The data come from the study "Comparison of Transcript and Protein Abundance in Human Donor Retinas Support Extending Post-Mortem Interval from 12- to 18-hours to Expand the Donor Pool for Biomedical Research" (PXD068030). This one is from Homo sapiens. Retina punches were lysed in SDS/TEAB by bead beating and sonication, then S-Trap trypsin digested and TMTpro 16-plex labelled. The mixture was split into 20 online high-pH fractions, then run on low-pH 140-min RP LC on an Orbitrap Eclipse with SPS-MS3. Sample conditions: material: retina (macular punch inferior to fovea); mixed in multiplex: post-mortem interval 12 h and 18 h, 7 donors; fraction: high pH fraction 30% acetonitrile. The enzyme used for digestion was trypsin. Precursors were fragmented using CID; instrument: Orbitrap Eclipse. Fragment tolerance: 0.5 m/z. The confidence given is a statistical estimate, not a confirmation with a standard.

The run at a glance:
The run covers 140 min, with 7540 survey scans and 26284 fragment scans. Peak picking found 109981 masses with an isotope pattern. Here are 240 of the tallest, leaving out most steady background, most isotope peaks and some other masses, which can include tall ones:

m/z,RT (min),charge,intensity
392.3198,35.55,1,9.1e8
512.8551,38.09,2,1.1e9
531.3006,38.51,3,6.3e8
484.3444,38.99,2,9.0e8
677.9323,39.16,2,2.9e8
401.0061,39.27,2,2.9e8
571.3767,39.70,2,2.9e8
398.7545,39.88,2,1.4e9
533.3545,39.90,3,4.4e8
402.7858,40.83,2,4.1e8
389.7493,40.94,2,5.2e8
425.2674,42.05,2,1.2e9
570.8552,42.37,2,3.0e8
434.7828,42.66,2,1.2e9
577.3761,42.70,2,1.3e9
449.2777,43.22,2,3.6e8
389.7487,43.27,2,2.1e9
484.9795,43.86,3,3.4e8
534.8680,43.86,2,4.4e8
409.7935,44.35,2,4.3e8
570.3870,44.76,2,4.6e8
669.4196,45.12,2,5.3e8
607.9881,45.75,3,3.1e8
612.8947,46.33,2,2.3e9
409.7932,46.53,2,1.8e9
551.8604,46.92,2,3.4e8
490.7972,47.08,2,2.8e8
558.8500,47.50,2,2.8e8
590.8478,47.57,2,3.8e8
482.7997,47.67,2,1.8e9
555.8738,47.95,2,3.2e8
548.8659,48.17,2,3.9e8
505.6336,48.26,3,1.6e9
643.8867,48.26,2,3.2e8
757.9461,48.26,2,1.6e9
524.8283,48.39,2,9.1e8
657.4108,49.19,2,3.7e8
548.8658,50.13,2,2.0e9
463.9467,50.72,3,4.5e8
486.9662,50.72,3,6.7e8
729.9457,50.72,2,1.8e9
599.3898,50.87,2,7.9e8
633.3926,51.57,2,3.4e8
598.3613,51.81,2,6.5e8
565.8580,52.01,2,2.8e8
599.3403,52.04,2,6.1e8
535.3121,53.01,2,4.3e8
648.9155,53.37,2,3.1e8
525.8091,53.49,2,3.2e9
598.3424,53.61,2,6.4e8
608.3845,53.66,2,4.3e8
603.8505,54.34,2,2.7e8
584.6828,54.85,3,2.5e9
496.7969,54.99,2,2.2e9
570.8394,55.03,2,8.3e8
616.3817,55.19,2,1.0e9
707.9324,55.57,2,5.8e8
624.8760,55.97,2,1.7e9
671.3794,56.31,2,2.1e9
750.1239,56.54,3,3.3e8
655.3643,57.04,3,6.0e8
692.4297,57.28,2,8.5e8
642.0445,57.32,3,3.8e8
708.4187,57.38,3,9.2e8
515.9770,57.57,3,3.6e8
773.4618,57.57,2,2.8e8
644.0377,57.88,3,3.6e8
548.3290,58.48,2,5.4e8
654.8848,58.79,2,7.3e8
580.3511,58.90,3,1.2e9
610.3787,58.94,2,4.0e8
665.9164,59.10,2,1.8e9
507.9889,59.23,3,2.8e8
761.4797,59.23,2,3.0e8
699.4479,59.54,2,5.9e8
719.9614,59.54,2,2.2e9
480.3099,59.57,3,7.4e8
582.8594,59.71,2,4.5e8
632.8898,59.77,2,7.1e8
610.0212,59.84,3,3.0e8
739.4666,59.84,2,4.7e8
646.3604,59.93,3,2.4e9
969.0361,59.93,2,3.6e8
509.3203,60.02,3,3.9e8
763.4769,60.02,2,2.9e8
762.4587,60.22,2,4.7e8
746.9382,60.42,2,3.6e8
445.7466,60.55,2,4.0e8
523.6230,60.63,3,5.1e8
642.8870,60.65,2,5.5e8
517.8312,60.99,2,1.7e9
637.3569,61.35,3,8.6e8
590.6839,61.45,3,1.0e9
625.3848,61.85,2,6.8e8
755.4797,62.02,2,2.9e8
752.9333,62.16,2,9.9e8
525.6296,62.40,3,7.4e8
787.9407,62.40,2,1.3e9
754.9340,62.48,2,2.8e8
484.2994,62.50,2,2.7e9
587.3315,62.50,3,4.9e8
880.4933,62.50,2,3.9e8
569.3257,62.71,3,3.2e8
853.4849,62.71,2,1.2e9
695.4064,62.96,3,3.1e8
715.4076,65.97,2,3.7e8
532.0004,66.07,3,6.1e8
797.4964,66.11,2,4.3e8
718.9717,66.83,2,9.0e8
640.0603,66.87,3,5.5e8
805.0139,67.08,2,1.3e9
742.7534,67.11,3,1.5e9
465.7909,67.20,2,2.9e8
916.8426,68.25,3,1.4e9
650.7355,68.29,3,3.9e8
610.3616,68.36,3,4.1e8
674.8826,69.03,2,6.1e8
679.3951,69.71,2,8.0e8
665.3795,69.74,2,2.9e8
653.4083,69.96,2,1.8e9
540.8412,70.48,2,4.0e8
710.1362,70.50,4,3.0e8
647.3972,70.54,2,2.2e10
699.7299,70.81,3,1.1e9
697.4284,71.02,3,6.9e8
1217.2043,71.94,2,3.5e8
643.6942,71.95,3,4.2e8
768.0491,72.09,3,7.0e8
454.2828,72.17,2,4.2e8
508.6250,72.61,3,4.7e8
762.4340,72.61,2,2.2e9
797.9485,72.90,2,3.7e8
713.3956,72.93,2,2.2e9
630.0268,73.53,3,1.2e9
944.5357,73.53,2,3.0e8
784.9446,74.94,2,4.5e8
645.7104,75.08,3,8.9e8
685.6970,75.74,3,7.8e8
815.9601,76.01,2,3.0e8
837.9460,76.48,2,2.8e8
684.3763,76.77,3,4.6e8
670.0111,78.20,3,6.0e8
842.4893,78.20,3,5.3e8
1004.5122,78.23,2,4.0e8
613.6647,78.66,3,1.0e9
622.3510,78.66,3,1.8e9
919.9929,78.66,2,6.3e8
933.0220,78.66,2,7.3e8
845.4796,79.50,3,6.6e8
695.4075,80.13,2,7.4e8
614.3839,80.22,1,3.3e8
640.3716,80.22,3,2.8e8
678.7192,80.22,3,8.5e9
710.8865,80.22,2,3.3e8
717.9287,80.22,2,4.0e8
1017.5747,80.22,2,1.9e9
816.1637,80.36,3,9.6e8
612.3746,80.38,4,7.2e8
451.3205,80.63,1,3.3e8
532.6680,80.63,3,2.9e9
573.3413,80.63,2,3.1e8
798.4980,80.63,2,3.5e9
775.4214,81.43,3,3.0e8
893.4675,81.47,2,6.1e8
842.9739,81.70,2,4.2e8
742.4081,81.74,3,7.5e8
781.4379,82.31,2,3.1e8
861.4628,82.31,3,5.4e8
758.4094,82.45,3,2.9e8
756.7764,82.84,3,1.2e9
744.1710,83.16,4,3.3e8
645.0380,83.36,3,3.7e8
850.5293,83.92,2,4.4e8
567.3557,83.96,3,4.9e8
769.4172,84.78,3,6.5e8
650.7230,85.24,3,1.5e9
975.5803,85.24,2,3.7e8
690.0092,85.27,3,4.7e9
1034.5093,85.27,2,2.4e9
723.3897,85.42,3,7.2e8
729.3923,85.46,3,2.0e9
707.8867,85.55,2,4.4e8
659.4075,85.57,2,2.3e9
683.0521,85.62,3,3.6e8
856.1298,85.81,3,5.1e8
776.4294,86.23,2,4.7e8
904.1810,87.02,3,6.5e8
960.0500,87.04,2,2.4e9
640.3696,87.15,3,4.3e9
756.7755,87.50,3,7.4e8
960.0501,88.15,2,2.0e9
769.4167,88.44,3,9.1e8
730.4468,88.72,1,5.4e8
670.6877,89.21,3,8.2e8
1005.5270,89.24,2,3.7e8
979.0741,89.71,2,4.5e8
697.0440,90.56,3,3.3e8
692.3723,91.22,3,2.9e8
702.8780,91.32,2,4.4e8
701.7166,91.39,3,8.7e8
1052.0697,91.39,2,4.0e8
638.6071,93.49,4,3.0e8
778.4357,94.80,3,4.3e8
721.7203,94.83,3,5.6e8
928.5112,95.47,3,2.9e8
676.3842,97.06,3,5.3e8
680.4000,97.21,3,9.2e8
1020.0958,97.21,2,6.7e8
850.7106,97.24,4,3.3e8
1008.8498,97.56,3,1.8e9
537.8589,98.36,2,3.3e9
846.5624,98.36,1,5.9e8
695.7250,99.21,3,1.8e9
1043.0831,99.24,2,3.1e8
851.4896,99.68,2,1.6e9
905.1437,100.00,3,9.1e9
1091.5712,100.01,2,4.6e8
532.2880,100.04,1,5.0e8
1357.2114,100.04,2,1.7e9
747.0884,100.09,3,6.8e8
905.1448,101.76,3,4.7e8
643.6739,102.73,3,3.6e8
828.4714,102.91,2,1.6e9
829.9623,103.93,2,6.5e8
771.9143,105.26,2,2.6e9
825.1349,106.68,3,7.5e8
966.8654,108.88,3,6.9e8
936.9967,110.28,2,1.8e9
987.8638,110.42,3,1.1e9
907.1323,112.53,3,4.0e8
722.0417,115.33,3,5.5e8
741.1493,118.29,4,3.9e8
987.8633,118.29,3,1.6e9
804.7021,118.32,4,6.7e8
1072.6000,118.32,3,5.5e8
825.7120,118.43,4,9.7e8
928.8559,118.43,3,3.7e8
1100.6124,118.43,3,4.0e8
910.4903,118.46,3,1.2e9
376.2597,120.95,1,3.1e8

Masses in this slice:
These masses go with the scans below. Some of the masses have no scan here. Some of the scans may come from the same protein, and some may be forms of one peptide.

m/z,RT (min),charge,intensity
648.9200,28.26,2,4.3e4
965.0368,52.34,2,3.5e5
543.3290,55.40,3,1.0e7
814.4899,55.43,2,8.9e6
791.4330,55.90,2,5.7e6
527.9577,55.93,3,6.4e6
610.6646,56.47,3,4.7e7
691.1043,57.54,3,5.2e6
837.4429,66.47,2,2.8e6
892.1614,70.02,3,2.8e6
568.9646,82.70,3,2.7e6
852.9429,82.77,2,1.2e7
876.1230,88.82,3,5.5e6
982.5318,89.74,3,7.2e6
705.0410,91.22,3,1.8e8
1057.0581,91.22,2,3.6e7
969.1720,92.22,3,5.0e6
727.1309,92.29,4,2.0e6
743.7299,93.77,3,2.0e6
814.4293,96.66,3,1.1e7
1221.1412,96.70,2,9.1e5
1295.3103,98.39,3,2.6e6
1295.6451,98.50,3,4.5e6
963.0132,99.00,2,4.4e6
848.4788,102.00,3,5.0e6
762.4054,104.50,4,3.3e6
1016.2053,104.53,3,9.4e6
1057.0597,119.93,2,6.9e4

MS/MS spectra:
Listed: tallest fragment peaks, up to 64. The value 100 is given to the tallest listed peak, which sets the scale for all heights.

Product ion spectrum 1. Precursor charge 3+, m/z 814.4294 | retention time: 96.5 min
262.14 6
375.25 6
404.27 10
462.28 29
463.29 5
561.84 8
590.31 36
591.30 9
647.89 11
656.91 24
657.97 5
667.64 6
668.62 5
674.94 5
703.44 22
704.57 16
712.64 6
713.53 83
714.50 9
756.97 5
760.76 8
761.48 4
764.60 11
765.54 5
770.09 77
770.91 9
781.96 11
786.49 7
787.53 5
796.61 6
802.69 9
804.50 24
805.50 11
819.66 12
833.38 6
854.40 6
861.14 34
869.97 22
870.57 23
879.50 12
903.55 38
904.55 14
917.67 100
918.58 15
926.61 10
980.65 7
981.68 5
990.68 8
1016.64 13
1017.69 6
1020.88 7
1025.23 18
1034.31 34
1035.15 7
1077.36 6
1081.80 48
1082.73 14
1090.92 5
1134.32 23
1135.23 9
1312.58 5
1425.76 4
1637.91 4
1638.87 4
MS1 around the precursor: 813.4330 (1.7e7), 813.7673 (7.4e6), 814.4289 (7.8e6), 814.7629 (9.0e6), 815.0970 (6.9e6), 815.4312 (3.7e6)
Matched peaks: b14-18^2 at 917.67; b10^2 at 713.53; b11^2 at 770.09; b17-18^2 at 1081.80; y8 at 903.55; y5 at 590.31; b13-18^2 at 861.14; b16^2 at 1034.31; y4 at 462.28; y7 at 804.50; b9^2 at 656.91; b18^2 at 1134.32; b13^2 at 869.97; y6 at 703.44; b16-18^2 at 1025.23; y8+i at 904.55; y9 at 1016.64; b12^2 at 819.66; b5 at 879.50; b4 at 764.60; y14^2 at 781.96; y7+i at 805.50; b9-18^2 at 647.89; b14^2 at 926.61; b1 at 404.27; y5+i at 591.30; b15^2 at 990.68; y7-18 at 786.49; b6 at 980.65; y9+i at 1017.69; y3 at 375.25; y2 at 262.14; b9 at 1312.58; b4+i at 765.54; b10 at 1425.76; b12 at 1637.91; b12+i at 1638.87
Best hit: (tmtpro)-VSC(cam)LDTC(cam)GDLLVTLQSLSR
P(correct): 99%
From: BOS complex subunit NOMO1 (NOMO1, Q15155) (or a close relative)

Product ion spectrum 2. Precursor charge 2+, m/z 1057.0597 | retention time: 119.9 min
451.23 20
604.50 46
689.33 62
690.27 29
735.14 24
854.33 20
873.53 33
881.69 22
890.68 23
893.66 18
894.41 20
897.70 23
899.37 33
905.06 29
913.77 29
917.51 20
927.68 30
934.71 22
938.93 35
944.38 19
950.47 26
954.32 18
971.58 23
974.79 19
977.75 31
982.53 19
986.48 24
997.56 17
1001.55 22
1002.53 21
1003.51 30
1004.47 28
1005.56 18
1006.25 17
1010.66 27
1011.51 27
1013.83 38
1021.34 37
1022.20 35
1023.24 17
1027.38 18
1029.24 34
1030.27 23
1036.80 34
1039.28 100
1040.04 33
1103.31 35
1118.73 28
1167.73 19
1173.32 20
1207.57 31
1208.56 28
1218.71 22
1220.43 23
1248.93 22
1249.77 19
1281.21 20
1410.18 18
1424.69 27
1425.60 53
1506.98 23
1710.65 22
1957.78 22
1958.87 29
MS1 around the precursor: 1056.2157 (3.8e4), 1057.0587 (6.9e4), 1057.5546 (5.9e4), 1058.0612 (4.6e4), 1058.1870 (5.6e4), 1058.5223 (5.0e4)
Matched peaks: y7 at 689.33; y10 at 1103.31; y7+i at 690.27; b6 at 1010.66; b9 at 1424.69; b5 at 897.70; y9 at 917.51; a6 at 982.53
Best hit: (tmtpro)-VQAMYIWIDGTGEGLR
P(correct): 90%
From: Glutamine synthetase (GLUL, P15104)

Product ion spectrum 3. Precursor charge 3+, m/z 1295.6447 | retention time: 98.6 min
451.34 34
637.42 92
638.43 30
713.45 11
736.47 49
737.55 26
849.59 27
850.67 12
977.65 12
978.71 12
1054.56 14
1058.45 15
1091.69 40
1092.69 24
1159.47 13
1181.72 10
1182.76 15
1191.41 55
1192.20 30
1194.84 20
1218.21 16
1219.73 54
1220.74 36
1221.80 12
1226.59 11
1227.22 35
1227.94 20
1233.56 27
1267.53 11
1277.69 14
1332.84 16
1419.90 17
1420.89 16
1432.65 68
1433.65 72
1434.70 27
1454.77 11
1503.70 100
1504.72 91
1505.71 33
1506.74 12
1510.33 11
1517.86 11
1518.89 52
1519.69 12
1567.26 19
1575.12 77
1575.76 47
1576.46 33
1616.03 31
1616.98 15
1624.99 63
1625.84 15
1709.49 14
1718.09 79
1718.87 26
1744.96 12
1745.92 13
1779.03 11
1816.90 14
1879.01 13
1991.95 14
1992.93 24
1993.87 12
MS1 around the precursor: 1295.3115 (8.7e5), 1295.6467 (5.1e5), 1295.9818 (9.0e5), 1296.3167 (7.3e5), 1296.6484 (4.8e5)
Matched peaks: b10 at 1503.70; y2 at 637.42; b10+i at 1504.72; b26^2 at 1718.09; b24^2 at 1575.12; b9+i at 1433.65; b9 at 1432.65; b25^2 at 1624.99; y17^2 at 1191.41; b23^2 at 1518.89; y3 at 736.47; y7 at 1220.74; y18^2 at 1227.22; y1 at 451.34; b25-18^2 at 1616.03; y2+i at 638.43; y4 at 849.59; y3+i at 737.55; y6 at 1092.69; y18-18^2 at 1218.21; y17-18^2 at 1182.76; b6 at 1058.45; y26^2 at 1709.49; b14 at 1991.95; b7 at 1159.47; y4+i at 850.67; y7+i at 1221.80; y5 at 977.65; b19-18^2 at 1267.53; b22^2 at 1454.77; b3 at 713.45
Best hit: (tmtpro)-YMNC(cam)GQTC(cam)IAPDYILC(cam)EASLQN(deam)QIVWK(tmtpro)
P(correct): 20%
Alternatives: (tmtpro)-YMNC(cam)GQTC(cam)IAPDYILC(cam)EASLQ(deam)NQIVWK(tmtpro), 15%; (tmtpro)-YMNC(cam)GQTC(cam)IAPDYILC(cam)EASLQNQIVWK(tmtpro) at M+1, 10%; (tmtpro)-YMNC(cam)GQ(deam)TC(cam)IAPDYILC(cam)EASLQNQIVWK(tmtpro), 5%
From: Aldehyde dehydrogenase family 3 member A2 (ALDH3A2, P51648), if the peptide is right

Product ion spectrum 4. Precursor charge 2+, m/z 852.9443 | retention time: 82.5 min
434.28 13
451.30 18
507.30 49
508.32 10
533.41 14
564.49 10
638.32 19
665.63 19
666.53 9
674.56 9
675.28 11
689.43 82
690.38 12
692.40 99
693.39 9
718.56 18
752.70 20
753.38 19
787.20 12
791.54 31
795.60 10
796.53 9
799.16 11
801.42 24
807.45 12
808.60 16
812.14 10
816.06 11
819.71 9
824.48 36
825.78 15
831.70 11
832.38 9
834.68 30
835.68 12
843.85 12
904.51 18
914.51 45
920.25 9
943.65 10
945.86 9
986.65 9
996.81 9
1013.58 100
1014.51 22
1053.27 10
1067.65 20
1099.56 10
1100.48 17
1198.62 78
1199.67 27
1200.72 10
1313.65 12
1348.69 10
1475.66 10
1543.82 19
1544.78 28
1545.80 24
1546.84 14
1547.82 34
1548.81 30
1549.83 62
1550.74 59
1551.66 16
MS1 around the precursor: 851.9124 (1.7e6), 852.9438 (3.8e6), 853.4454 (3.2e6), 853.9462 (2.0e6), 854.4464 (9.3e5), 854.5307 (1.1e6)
Matched peaks: b6 at 1013.58; y6 at 692.40; y10 at 1198.62; b2 at 507.30; b5 at 914.51; y7 at 791.54; y10+i at 1199.67; b4 at 801.42; b6+i at 1014.51; y9 at 1067.65; b3 at 638.32; y8 at 904.51; p-18^2 at 843.85; y11 at 1313.65; b2+i at 508.32; y6+i at 693.39
Best hit: (tmtpro)-SDMYLVPAAMFR
P(correct): 99%
From: Glutamine synthetase (GLUL, P15104)

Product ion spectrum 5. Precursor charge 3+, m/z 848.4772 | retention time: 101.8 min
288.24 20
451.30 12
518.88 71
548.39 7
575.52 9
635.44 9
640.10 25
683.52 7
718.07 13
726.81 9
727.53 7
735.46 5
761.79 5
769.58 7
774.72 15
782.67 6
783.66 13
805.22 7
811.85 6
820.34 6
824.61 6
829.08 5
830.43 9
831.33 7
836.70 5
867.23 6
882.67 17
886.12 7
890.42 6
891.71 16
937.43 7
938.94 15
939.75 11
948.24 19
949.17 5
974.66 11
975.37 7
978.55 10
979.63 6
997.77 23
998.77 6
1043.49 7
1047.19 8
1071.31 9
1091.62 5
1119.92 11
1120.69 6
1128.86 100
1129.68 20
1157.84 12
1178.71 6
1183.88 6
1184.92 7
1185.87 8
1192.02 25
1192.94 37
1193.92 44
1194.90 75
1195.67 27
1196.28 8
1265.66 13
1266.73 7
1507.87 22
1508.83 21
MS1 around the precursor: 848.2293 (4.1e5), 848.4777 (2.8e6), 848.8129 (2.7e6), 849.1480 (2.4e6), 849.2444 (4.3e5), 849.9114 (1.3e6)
Matched peaks: b15^2 at 1128.86; b4^2 at 518.88; b6^2 at 640.10; b13^2 at 997.77; y13 at 1507.87; y13+i at 1508.83; y2 at 288.24; b12^2 at 948.24; b11-18^2 at 882.67; b11^2 at 891.71; b9-18^2 at 774.72; b9^2 at 783.66; y11 at 1265.66; b8-18^2 or y16^3 at 718.07; b15-18^2 at 1119.92; y8 at 978.55; b8^2 at 726.81; b5^2 at 575.52; b14^2 at 1071.31; b7^2 at 683.52; y11+i at 1266.73; y8+i at 979.63; b2 at 824.61; y14^2 at 811.85; y10 at 1178.71; y9 at 1091.62
Best hit: (tmtpro)-SK(tmtpro)PDLESSLESLVFDLR
P(correct): 99%
From: M-phase phosphoprotein 8 (MPHOSPH8, Q99549)

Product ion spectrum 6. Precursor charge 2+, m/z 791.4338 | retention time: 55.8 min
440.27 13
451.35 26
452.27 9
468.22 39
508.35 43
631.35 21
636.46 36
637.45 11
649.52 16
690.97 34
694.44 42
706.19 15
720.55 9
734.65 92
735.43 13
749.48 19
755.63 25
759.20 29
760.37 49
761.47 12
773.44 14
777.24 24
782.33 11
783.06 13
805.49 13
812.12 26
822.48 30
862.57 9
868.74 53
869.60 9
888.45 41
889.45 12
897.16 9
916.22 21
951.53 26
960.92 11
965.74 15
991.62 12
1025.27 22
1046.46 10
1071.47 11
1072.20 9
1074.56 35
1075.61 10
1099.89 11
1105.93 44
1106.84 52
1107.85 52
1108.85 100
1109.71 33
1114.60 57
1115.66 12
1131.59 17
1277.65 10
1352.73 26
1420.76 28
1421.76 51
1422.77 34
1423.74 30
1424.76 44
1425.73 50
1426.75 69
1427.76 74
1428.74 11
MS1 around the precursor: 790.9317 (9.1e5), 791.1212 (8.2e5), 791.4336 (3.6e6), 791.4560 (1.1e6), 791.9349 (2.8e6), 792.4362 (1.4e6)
Matched peaks: y6 at 1114.60; b3 at 760.37; y2 at 508.35; y3 at 694.44; b4 at 888.45; b1 at 468.22; b5 at 1074.56; y4 at 822.48; y5 at 951.53; y1 at 451.35; b2 at 631.35; b6 at 1131.59; a1 at 440.27; y4-17 at 805.49; b3+i at 761.47; y6+i at 1115.66; b4+i at 889.45; p-18^2 at 782.33; b5+i at 1075.61; y1+i at 452.27
Best hit: (tmtpro)-YYEQWGK(tmtpro)
P(correct): 99%
From: Heterogeneous nuclear ribonucleoproteins A2/B1 (HNRNPA2B1, P22626)

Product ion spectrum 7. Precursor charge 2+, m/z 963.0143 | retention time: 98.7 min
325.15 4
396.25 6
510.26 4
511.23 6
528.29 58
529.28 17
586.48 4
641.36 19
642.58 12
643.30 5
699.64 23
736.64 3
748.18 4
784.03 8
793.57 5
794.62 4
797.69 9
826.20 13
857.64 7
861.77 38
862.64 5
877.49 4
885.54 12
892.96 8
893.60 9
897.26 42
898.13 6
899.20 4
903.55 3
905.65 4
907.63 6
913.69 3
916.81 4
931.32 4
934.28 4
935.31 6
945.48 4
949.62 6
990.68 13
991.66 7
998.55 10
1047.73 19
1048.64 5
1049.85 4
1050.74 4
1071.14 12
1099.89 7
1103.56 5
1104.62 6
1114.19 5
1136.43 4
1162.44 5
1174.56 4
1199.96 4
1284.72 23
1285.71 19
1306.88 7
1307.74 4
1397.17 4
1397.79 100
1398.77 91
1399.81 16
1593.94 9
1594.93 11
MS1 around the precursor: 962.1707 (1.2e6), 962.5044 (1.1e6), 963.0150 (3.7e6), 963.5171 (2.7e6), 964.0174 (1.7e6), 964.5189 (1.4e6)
Matched peaks: b9 at 1397.79; b9+i at 1398.77; y6 at 528.29; b8 at 1284.72; y7 at 641.36; b8+i at 1285.71; y6+i at 529.28; y9 at 885.54; b11 at 1593.94; b5 at 893.60; y6-17 at 511.23; y6-18 at 510.26
Best hit: (tmtpro)-LAM(ox)QEFMILPVGAAN
P(correct): 45%
Alternatives: (tmtpro)-LAMQEFM(ox)ILPVGAAN, 45%
These differ only in where the modification sits.
From: Alpha-enolase (ENO1, P06733)

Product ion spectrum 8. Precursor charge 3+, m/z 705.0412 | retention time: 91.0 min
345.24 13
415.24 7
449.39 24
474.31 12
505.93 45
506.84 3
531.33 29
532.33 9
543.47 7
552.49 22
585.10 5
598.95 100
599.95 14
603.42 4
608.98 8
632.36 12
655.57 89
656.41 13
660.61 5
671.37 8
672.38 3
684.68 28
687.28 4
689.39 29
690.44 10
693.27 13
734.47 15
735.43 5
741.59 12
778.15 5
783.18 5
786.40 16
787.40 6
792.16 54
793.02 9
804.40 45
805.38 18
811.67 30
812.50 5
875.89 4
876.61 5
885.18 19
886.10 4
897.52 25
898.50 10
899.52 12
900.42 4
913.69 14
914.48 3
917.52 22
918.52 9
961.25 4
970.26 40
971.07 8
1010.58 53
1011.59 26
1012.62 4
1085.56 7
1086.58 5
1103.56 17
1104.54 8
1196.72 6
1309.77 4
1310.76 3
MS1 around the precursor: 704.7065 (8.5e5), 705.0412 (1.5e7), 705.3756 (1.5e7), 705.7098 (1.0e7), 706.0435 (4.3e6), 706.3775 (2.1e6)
The same neutral mass as scan 2, in a different charge state, but 29 min earlier. Recurring here: scan 2's b5, b6, y7, y9 and y10.
Matched peaks: b7^2 at 598.95; b8^2 at 655.57; b11^2 at 792.16; b6 at 1010.58; b6^2 at 505.93; y8 at 804.40; b15^2 at 970.26; b12-18^2 at 811.67; y7 at 689.39; y5 at 531.33; b6+i at 1011.59; b5 at 897.52; b5^2 at 449.39; y9 at 917.52; y10^2 at 552.49; b13^2 at 885.18; y8+i at 805.38; y10 at 1103.56; y8-18 at 786.40; b4 at 734.47; b14^2 at 913.69; y3 at 345.24; b10^2 at 741.59; y4 at 474.31; y9-18 at 899.52; y6 at 632.36; b5+i at 898.50; y9+i at 918.52; y10+i at 1104.54; y11^2 at 608.98; y7-18 at 671.37; y10-18 at 1085.56; y10-18^2 at 543.47; b7 at 1196.72; b4+i at 735.43; y9-18+i at 900.42; b3 at 603.42; b8 at 1309.77; b8+i at 1310.76
Best hit: (tmtpro)-VQAMYIWIDGTGEGLR
P(correct): 99%
From: Glutamine synthetase (GLUL, P15104)

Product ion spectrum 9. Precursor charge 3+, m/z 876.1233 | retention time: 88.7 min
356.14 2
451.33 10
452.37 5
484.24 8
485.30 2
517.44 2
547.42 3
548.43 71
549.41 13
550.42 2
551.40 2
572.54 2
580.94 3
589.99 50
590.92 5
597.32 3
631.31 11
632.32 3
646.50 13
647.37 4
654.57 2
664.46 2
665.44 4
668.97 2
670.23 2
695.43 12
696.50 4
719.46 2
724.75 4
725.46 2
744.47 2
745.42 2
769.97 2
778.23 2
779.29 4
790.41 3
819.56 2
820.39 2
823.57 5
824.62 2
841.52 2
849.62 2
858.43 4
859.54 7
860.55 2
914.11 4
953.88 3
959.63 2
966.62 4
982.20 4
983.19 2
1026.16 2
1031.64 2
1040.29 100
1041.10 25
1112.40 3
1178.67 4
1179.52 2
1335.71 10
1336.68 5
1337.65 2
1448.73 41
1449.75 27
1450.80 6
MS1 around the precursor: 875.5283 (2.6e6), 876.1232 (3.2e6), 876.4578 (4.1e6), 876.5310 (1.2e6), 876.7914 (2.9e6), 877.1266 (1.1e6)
Matched peaks: b14^2 at 1040.29; y2 at 548.43; y7^2 at 589.99; b9 at 1448.73; b9+i at 1449.75; y8^2 at 646.50; y2+i at 549.41; y3 at 695.43; b8 at 1335.71; y1 at 451.33; b8+i at 1336.68; y4 at 823.57; y7 at 1178.67; b13^2 at 966.62; y3+i at 696.50; y4+i at 824.62; b2 at 517.44; y7+i at 1179.52
Best hit: (tmtpro)-VLGFC(triox)HYYLPEEQFPK(tmtpro)
P(correct): 65%
From: Sodium/potassium-transporting ATPase subunit alpha-3 (ATP1A3, P13637), if the peptide is right

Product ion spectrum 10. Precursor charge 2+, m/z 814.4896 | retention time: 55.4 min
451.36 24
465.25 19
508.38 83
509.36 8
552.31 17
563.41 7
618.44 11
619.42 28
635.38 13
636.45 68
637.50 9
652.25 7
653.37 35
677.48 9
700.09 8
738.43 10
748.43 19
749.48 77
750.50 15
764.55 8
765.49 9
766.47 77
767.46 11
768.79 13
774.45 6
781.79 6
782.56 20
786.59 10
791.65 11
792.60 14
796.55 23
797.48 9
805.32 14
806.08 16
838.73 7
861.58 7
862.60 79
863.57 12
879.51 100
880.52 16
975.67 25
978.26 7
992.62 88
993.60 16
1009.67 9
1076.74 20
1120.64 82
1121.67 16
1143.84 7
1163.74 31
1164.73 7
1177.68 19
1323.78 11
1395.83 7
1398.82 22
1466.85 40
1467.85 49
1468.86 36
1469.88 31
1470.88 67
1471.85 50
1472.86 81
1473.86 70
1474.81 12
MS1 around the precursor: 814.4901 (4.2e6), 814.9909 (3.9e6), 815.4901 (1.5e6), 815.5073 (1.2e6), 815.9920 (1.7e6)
Matched peaks: b5 at 879.51; b6 at 992.62; y2 at 508.38; b7 at 1120.64; y5 at 862.60; b4 at 766.47; y4 at 749.48; y3 at 636.45; b3 at 653.37; y8 at 1163.74; y3-17 at 619.42; y6 at 975.67; y1 at 451.36; y7 at 1076.74; b4-18 at 748.43; b1 at 465.25; b8 at 1177.68; b2 at 552.31; b6+i at 993.60; b7+i at 1121.67; b5+i at 880.52; y4+i at 750.50; p-18^2 at 805.32; b3-18 at 635.38; y5+i at 863.57; b4+i at 767.46; y3-18 at 618.44; a4 at 738.43; y3+i at 637.50; y2+i at 509.36; y8+i at 1164.73; b5-18 at 861.58
Best hit: (tmtpro)-C(cam)STILLQGK(tmtpro)
P(correct): 99%
From: Sodium/potassium-transporting ATPase subunit alpha-3 (ATP1A3, P13637)

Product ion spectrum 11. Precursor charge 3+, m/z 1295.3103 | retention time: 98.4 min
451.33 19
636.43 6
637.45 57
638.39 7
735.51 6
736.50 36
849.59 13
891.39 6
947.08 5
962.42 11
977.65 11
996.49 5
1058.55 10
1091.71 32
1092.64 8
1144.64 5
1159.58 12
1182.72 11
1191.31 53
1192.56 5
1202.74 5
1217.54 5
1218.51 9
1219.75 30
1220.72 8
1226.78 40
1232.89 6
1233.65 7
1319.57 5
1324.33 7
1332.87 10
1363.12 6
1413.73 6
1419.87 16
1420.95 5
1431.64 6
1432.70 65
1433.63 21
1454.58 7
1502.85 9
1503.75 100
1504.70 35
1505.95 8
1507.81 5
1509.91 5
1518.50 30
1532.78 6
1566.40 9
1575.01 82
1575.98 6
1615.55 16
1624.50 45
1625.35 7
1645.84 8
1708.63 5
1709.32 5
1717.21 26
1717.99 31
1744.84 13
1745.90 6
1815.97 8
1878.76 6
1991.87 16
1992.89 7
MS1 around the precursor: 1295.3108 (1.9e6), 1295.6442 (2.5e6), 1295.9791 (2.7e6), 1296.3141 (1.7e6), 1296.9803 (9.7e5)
Matched peaks: b10 at 1503.75; b24^2 at 1575.01; b9 at 1432.70; y2 at 637.45; y17^2 at 1191.31; b25^2 at 1624.50; y18^2 at 1226.78; y3 at 736.50; b10+i at 1504.70; y6 at 1091.71; y7 at 1219.75; b23^2 at 1518.50; b26^2 at 1717.21; b9+i at 1433.63; y1 at 451.33; y9 at 1419.87; b14 at 1991.87; b25-18^2 at 1615.55; y4 at 849.59; b7 at 1159.58; y5 at 977.65; y8 at 1332.87; b6 at 1058.55; y6+i at 1092.64; y7+i at 1220.72; b20-18^2 at 1324.33; b14+i at 1992.89; y2+i at 638.39; y21^2 at 1413.73; y20^2 at 1363.12; b13 at 1878.76; b8 at 1319.57; b14^2 at 996.49; y7-17 at 1202.74; y13^2 at 947.08; y9+i at 1420.95
Best hit: (tmtpro)-YMNC(cam)GQTC(cam)IAPDYILC(cam)EASLQNQIVWK(tmtpro)
P(correct): 99%
From: Aldehyde dehydrogenase family 3 member A2 (ALDH3A2, P51648)

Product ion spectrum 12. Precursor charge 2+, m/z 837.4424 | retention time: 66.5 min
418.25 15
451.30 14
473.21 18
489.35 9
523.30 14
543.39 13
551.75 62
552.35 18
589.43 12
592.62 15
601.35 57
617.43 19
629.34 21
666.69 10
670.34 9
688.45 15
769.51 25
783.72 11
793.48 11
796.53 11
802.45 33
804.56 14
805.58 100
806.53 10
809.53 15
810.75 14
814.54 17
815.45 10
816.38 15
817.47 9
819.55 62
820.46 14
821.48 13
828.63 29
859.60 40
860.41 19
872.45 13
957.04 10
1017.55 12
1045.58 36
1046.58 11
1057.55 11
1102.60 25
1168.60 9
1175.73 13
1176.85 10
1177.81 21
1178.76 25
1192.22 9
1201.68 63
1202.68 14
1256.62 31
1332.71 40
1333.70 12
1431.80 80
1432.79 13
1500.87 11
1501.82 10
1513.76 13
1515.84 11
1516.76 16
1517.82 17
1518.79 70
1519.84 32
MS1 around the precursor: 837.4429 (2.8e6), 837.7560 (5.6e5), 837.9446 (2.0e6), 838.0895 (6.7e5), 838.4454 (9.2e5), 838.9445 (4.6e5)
Matched peaks: b11 at 1431.80; b12 at 1518.79; b9 at 1201.68; b10 at 1332.71; b6 at 859.60; b7 at 1045.58; b5 at 802.45; b12+i at 1519.84; y12 at 1256.62; p-18^2 at 828.63; b8 at 1102.60; y6 at 629.34; b3 at 617.43; b6+i at 860.41; y4 at 473.21; b4 at 688.45; b1 at 418.25; b9+i at 1202.68; b11+i at 1432.79; y8 at 872.45; a7 at 1017.55; b10+i at 1333.70; a3 at 589.43; b12-18 at 1500.87; y10 at 1057.55; b7+i at 1046.58; b4-18 at 670.34; b2 at 489.35
Best hit: (tmtpro)-LAQANGWGVMVSH
P(correct): 99%
From: Alpha-enolase (ENO1, P06733)

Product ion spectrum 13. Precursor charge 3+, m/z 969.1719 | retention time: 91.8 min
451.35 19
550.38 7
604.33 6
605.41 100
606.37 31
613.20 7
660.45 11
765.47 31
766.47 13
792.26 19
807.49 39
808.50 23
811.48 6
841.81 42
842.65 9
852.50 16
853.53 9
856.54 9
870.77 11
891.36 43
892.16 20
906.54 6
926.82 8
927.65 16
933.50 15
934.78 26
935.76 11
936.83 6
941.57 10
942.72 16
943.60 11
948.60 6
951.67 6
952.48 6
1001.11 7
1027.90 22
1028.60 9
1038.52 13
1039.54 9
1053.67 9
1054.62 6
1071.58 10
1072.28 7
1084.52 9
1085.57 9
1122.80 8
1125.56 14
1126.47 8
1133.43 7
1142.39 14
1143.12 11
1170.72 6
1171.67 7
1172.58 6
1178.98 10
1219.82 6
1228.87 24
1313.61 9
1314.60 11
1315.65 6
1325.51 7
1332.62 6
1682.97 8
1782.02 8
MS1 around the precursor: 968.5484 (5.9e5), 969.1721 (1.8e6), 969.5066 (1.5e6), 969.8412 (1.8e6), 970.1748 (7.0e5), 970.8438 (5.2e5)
Matched peaks: y3 at 605.41; b13^2 at 891.36; b12^2 at 841.81; b4 at 807.49; y4 at 765.47; y3+i at 606.37; b14^2 at 934.78; b4+i at 808.50; b16^2 at 1027.90; b11^2 at 792.26; y1 at 451.35; y5 at 852.50; y8 at 1125.56; y7 at 1038.52; y4+i at 766.47; b3 at 660.45; y5+i at 853.53; y7+i at 1039.54; y8+i at 1126.47
Best hit: (tmtpro)-ELLFYPPSMEAVVSGESC(cam)PGK(tmtpro)
P(correct): 90%
From: BOS complex subunit NOMO1 (NOMO1, Q15155) (or a close relative)

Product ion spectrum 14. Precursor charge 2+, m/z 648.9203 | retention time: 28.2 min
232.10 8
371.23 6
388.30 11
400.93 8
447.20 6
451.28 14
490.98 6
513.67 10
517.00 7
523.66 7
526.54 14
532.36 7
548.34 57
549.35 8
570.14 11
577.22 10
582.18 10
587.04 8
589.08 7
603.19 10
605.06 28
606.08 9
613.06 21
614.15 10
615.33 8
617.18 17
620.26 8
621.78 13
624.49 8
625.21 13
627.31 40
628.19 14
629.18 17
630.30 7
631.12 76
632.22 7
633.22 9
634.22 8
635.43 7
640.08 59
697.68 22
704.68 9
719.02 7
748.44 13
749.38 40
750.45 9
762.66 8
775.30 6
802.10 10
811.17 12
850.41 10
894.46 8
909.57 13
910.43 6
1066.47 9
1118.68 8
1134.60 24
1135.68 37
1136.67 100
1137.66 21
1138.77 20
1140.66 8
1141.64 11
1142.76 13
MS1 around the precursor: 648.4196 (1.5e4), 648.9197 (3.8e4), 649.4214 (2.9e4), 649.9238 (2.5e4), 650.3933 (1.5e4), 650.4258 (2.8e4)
Matched peaks: none
Best hit: not identified

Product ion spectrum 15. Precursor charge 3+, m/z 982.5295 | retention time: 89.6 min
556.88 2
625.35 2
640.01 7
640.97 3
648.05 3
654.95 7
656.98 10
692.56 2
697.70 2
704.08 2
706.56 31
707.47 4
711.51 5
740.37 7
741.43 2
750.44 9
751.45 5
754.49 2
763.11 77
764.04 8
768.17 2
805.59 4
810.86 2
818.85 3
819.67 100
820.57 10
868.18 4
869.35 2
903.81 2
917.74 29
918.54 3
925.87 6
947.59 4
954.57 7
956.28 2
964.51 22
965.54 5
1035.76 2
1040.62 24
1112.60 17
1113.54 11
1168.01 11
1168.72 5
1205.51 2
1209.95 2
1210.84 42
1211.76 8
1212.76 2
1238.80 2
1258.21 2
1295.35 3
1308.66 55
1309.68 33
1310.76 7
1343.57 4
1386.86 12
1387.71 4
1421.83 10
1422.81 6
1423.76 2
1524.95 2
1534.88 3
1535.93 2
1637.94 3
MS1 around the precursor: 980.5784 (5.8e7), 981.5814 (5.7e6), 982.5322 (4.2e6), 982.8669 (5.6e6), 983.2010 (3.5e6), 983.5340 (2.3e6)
Matched peaks: b13^2 at 819.67; b12^2 at 763.11; y13 at 1308.66; y13+i at 1309.68; b11^2 at 706.56; b15^2 at 917.74; b7-18 at 964.51; y11 at 1112.60; b25-18^2 at 1386.86; y11+i at 1113.54; b10^2 at 656.98; y14 at 1421.83; y13^2 at 654.95; y14+i at 1422.81; y14^2 at 711.51; b7-18+i at 965.54; b14^2 at 868.18; b13 at 1637.94; y15 at 1534.88; b22^2 at 1295.35; y11^2 at 556.88; b12 at 1524.95; y15+i at 1535.93
Best hit: (tmtpro)-HIADLAGNSEVILPVPAFNVINGGSH
P(correct): 90%
From: Alpha-enolase (ENO1, P06733)

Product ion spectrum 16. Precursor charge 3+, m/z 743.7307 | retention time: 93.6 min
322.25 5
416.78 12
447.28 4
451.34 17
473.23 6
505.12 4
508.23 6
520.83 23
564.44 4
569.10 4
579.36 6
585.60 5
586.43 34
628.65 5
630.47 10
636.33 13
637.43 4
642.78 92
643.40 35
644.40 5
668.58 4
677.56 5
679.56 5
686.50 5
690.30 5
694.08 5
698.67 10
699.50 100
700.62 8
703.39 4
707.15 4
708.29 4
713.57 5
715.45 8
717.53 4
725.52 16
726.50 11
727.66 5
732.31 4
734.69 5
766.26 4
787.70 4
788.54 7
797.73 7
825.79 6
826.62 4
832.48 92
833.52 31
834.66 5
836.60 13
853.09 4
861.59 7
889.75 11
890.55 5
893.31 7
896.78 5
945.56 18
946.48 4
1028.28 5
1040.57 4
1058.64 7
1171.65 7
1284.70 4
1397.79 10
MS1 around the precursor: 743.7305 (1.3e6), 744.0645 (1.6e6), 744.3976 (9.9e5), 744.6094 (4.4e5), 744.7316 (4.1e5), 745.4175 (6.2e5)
Matched peaks: b9^2 at 699.50; y8 at 832.48; b8^2 at 642.78; b7^2 or y11-18^2 at 586.43; y8+i at 833.52; b6^2 or y10-18^2 at 520.83; y9 at 945.56; y6 at 636.33; y8^2 at 416.78; b9 at 1397.79; y10 at 1058.64; b13^2 at 861.59; b7 at 1171.65; y5 at 579.36; y4 at 508.23; y9^2 at 473.23; y2 at 322.25; y6+i at 637.43; y9+i at 946.48; b8 at 1284.70; b6 at 1040.57
Best hit: (tmtpro)-LAM(ox)QEFMILPVGAAN(deam)FR
P(correct): 95%
From: Alpha-enolase (ENO1, P06733)

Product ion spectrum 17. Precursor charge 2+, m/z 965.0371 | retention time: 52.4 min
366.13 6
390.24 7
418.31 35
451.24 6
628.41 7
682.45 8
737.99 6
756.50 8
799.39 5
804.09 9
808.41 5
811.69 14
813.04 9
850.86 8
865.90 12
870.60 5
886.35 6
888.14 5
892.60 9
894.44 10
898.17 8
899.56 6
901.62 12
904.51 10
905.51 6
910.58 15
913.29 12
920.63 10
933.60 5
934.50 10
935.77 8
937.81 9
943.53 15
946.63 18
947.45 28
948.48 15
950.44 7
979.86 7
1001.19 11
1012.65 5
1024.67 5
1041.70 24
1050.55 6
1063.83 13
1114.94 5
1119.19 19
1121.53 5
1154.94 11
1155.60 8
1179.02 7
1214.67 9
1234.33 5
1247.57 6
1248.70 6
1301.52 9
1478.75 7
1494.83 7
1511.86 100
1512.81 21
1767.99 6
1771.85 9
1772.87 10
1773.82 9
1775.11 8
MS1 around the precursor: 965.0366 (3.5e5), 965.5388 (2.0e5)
Matched peaks: y11 at 1511.86; b1 at 418.31; y11+i at 1512.81; y4 at 811.69; y9 at 1301.52; y8 at 1214.67; y3 at 682.45; y11^2 at 756.50; b11 at 1478.75; y11-17 at 1494.83; b3 at 628.41; a1 at 390.24; b6-18 at 899.56; b9 at 1247.57; y1 at 451.24; b9+i at 1248.70; y6 at 1012.65
Best hit: (tmtpro)-LPLSTTSNEAC(cam)K(tmtpro)
P(correct): 99%
From: Tetratricopeptide repeat protein 38 (TTC38, Q5R3I4)

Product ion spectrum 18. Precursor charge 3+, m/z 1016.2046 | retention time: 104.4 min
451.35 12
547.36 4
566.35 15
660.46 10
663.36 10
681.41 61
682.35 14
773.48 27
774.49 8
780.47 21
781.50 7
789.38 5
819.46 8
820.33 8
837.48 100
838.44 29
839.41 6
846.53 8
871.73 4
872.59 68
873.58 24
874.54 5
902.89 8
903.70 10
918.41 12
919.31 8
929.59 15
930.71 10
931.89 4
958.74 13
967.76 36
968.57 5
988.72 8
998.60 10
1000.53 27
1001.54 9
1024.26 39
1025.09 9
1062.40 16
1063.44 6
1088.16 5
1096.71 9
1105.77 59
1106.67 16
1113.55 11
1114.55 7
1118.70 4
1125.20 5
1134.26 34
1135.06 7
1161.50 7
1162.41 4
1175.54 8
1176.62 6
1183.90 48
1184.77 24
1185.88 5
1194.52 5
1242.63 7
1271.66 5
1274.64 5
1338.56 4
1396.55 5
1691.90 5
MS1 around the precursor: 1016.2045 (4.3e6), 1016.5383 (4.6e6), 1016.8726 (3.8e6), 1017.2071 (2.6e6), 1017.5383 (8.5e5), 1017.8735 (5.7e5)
Matched peaks: y5 at 837.48; b5 at 872.59; y3 at 681.41; b17^2 at 1105.77; b19^2 at 1183.90; b16^2 at 1024.26; y14^2 or b15^2 at 967.76; b18^2 at 1134.26; y5+i at 838.44; y6 at 1000.53; b4 at 773.48; b5+i at 873.58; y4 at 780.47; b6 at 929.59; y2 at 566.35; y3+i at 682.35; b15-18^2 or y14-18^2 at 958.74; y1 at 451.35; y7 at 1113.55; b7-18 at 998.60; y3-18 at 663.36; b3 at 660.46; b6+i at 930.71; b17-18^2 or b8-17 at 1096.71; y6+i at 1001.54; b4+i at 774.49; b14^2 at 902.89; b13^2 at 846.53; y5-18 at 819.46; a7 at 988.72; y7+i at 1114.55; y4+i at 781.50; y8 at 1242.63; b10 at 1271.66; b18-18^2 at 1125.20; y17^2 at 1088.16; b13 at 1691.90; b2 at 547.36
Best hit: (tmtpro)-LELLVGSPASC(cam)MELELYGVDDK(tmtpro)
P(correct): 99%
From: Tubulin-folding cofactor B (TBCB, Q99426)

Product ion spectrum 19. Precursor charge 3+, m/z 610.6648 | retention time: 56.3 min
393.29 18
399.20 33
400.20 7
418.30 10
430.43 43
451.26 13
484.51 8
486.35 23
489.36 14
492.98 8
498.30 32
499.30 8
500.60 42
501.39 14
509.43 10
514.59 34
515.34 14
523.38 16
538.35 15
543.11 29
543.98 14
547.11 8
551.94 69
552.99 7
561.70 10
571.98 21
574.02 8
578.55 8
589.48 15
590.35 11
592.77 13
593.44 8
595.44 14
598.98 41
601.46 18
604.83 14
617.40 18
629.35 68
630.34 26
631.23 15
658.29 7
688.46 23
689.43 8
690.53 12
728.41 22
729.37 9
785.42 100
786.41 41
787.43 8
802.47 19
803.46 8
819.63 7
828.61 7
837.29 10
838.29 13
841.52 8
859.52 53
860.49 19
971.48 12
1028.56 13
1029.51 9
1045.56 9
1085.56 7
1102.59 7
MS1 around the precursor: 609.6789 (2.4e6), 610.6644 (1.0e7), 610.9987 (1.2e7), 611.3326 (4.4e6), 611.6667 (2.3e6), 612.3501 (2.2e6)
Compared with scan 12, this peptide measures about 156.10 Da heavier. Shared peaks include scan 12's b1, b2, b3, b4, b5, b6, b7 and b8. Moved by the same mass: scan 12's y4 to 629.35 (y5 here), y6 to 785.42 (y7 here), y8 to 1028.56 (y9 here).
Matched peaks: y7 at 785.42; b8^2 at 551.94; y5 at 629.35; b6 at 859.52; b6^2 at 430.43; y7+i at 786.41; y9^2 or b7-18^2 at 514.59; y3 at 399.20; y4 at 498.30; y5+i at 630.34; b4 at 688.46; y8^2 at 486.35; y6 at 728.41; y10^2 at 571.98; b6+i at 860.49; b5 at 802.47; b9^2 at 601.46; b3 at 617.40; y7^2 at 393.29; b7^2 at 523.38; a3 at 589.48; b2 at 489.36; p-18^3 at 604.83; y9 at 1028.56; y8 at 971.48; b1 at 418.30; y6+i at 729.37; b7 at 1045.56; y9+i at 1029.51; y4+i at 499.30; b6-18 at 841.52; b5+i at 803.46; b4+i at 689.43; b8 at 1102.59; y3+i at 400.20; b13^2 at 828.61; b13-18^2 at 819.63; b8-17 at 1085.56
Best hit: (tmtpro)-LAQANGWGVMVSHR
P(correct): 99%
From: Alpha-enolase (ENO1, P06733)

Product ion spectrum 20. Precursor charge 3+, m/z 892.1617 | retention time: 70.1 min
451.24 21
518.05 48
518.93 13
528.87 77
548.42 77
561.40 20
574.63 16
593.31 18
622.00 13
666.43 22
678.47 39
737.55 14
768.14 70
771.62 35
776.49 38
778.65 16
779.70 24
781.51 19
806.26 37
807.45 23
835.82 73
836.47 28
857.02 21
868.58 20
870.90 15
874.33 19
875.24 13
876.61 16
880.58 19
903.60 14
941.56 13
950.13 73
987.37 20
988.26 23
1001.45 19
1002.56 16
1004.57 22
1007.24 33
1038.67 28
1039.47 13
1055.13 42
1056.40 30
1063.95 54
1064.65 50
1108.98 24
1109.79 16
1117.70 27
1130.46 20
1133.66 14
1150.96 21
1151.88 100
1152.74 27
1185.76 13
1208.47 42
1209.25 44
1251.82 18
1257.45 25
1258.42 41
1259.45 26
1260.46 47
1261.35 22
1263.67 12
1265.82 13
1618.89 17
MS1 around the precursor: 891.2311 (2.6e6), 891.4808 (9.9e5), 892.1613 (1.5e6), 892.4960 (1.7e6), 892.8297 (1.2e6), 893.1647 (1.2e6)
Matched peaks: b4^2 at 528.87; y2 at 548.42; b9^2 at 835.82; b11^2 at 950.13; b13^2 at 1063.95; b13-18^2 at 1055.13; b7^2 at 678.47; y4 at 776.49; b8^2 at 771.62; b12^2 at 1007.24; b4-18 at 1038.67; y6 at 1004.57; y1 at 451.24; b5^2 at 593.31; y11 at 1618.89; b1 at 737.55; y7 at 1133.66; b5 at 1185.76; b4-18+i at 1039.47; b6^2 at 622.00
Best hit: (tmtpro)-K(tmtpro)GFN(deam)EGLWEIDNNPK(tmtpro)
P(correct): 98%
From: PC4 and SFRS1-interacting protein (PSIP1, O75475)

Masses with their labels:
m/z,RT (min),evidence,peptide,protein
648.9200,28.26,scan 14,unknown,-
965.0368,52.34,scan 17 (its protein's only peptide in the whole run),(tmtpro)-LPLSTTSNEAC(cam)K(tmtpro),TTC38 (rests on one peptide)
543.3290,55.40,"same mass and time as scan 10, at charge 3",(tmtpro)-C(cam)STILLQGK(tmtpro),ATP1A3
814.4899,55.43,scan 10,(tmtpro)-C(cam)STILLQGK(tmtpro),ATP1A3
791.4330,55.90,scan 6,(tmtpro)-YYEQWGK(tmtpro),HNRNPA2B1
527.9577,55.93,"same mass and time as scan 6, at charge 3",(tmtpro)-YYEQWGK(tmtpro),HNRNPA2B1
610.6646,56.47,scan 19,(tmtpro)-LAQANGWGVMVSHR,ENO1
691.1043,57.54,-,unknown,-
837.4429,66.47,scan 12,(tmtpro)-LAQANGWGVMVSH,ENO1
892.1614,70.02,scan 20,(tmtpro)-K(tmtpro)GFN(deam)EGLWEIDNNPK(tmtpro),PSIP1
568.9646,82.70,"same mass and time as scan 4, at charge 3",(tmtpro)-SDMYLVPAAMFR,GLUL
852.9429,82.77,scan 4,(tmtpro)-SDMYLVPAAMFR,GLUL
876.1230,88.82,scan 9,(tmtpro)-VLGFC(triox)HYYLPEEQFPK(tmtpro) (uncertain),"ATP1A3, if the peptide is right"
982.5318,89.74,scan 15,(tmtpro)-HIADLAGNSEVILPVPAFNVINGGSH,ENO1
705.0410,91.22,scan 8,(tmtpro)-VQAMYIWIDGTGEGLR,GLUL
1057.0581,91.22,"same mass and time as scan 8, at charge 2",(tmtpro)-VQAMYIWIDGTGEGLR,GLUL
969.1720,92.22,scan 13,(tmtpro)-ELLFYPPSMEAVVSGESC(cam)PGK(tmtpro),NOMO1 (or a close relative)
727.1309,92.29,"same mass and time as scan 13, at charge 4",(tmtpro)-ELLFYPPSMEAVVSGESC(cam)PGK(tmtpro),NOMO1 (or a close relative)
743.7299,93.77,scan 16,(tmtpro)-LAM(ox)QEFMILPVGAAN(deam)FR,ENO1
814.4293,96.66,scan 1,(tmtpro)-VSC(cam)LDTC(cam)GDLLVTLQSLSR,NOMO1 (or a close relative)
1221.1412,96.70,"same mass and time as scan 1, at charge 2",(tmtpro)-VSC(cam)LDTC(cam)GDLLVTLQSLSR,NOMO1 (or a close relative)
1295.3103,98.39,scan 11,(tmtpro)-YMNC(cam)GQTC(cam)IAPDYILC(cam)EASLQNQIVWK(tmtpro),ALDH3A2
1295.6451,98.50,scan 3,(tmtpro)-YMNC(cam)GQTC(cam)IAPDYILC(cam)EASLQN(deam)QIVWK(tmtpro) (only a guess),"ALDH3A2, if the peptide is right"
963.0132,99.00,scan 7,(tmtpro)-LAM(ox)QEFMILPVGAAN (site uncertain),ENO1
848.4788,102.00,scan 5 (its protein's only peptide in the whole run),(tmtpro)-SK(tmtpro)PDLESSLESLVFDLR,MPHOSPH8 (rests on one peptide)
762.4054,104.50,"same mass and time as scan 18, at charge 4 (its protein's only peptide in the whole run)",(tmtpro)-LELLVGSPASC(cam)MELELYGVDDK(tmtpro),TBCB (rests on one peptide)
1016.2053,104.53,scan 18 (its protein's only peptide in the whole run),(tmtpro)-LELLVGSPASC(cam)MELELYGVDDK(tmtpro),TBCB (rests on one peptide)
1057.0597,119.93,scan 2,(tmtpro)-VQAMYIWIDGTGEGLR,GLUL

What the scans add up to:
- Scans 1 and 13: 2 peptides of BOS complex subunit NOMO1 (NOMO1, Q15155). These scans cover residues 509-527 and 771-791 of its 1222 residues. Each could also come from a close relative.
- Scans 2, 4 and 8: 2 peptides of Glutamine synthetase (GLUL, P15104). These scans cover residues 26-41 and 75-86 of its 373 residues.
- Scans 7, 12, 15, 16 and 19: 5 peptides of Alpha-enolase (ENO1, P06733). These scans cover residues 133-158, 163-179 and 359-372 of its 434 residues.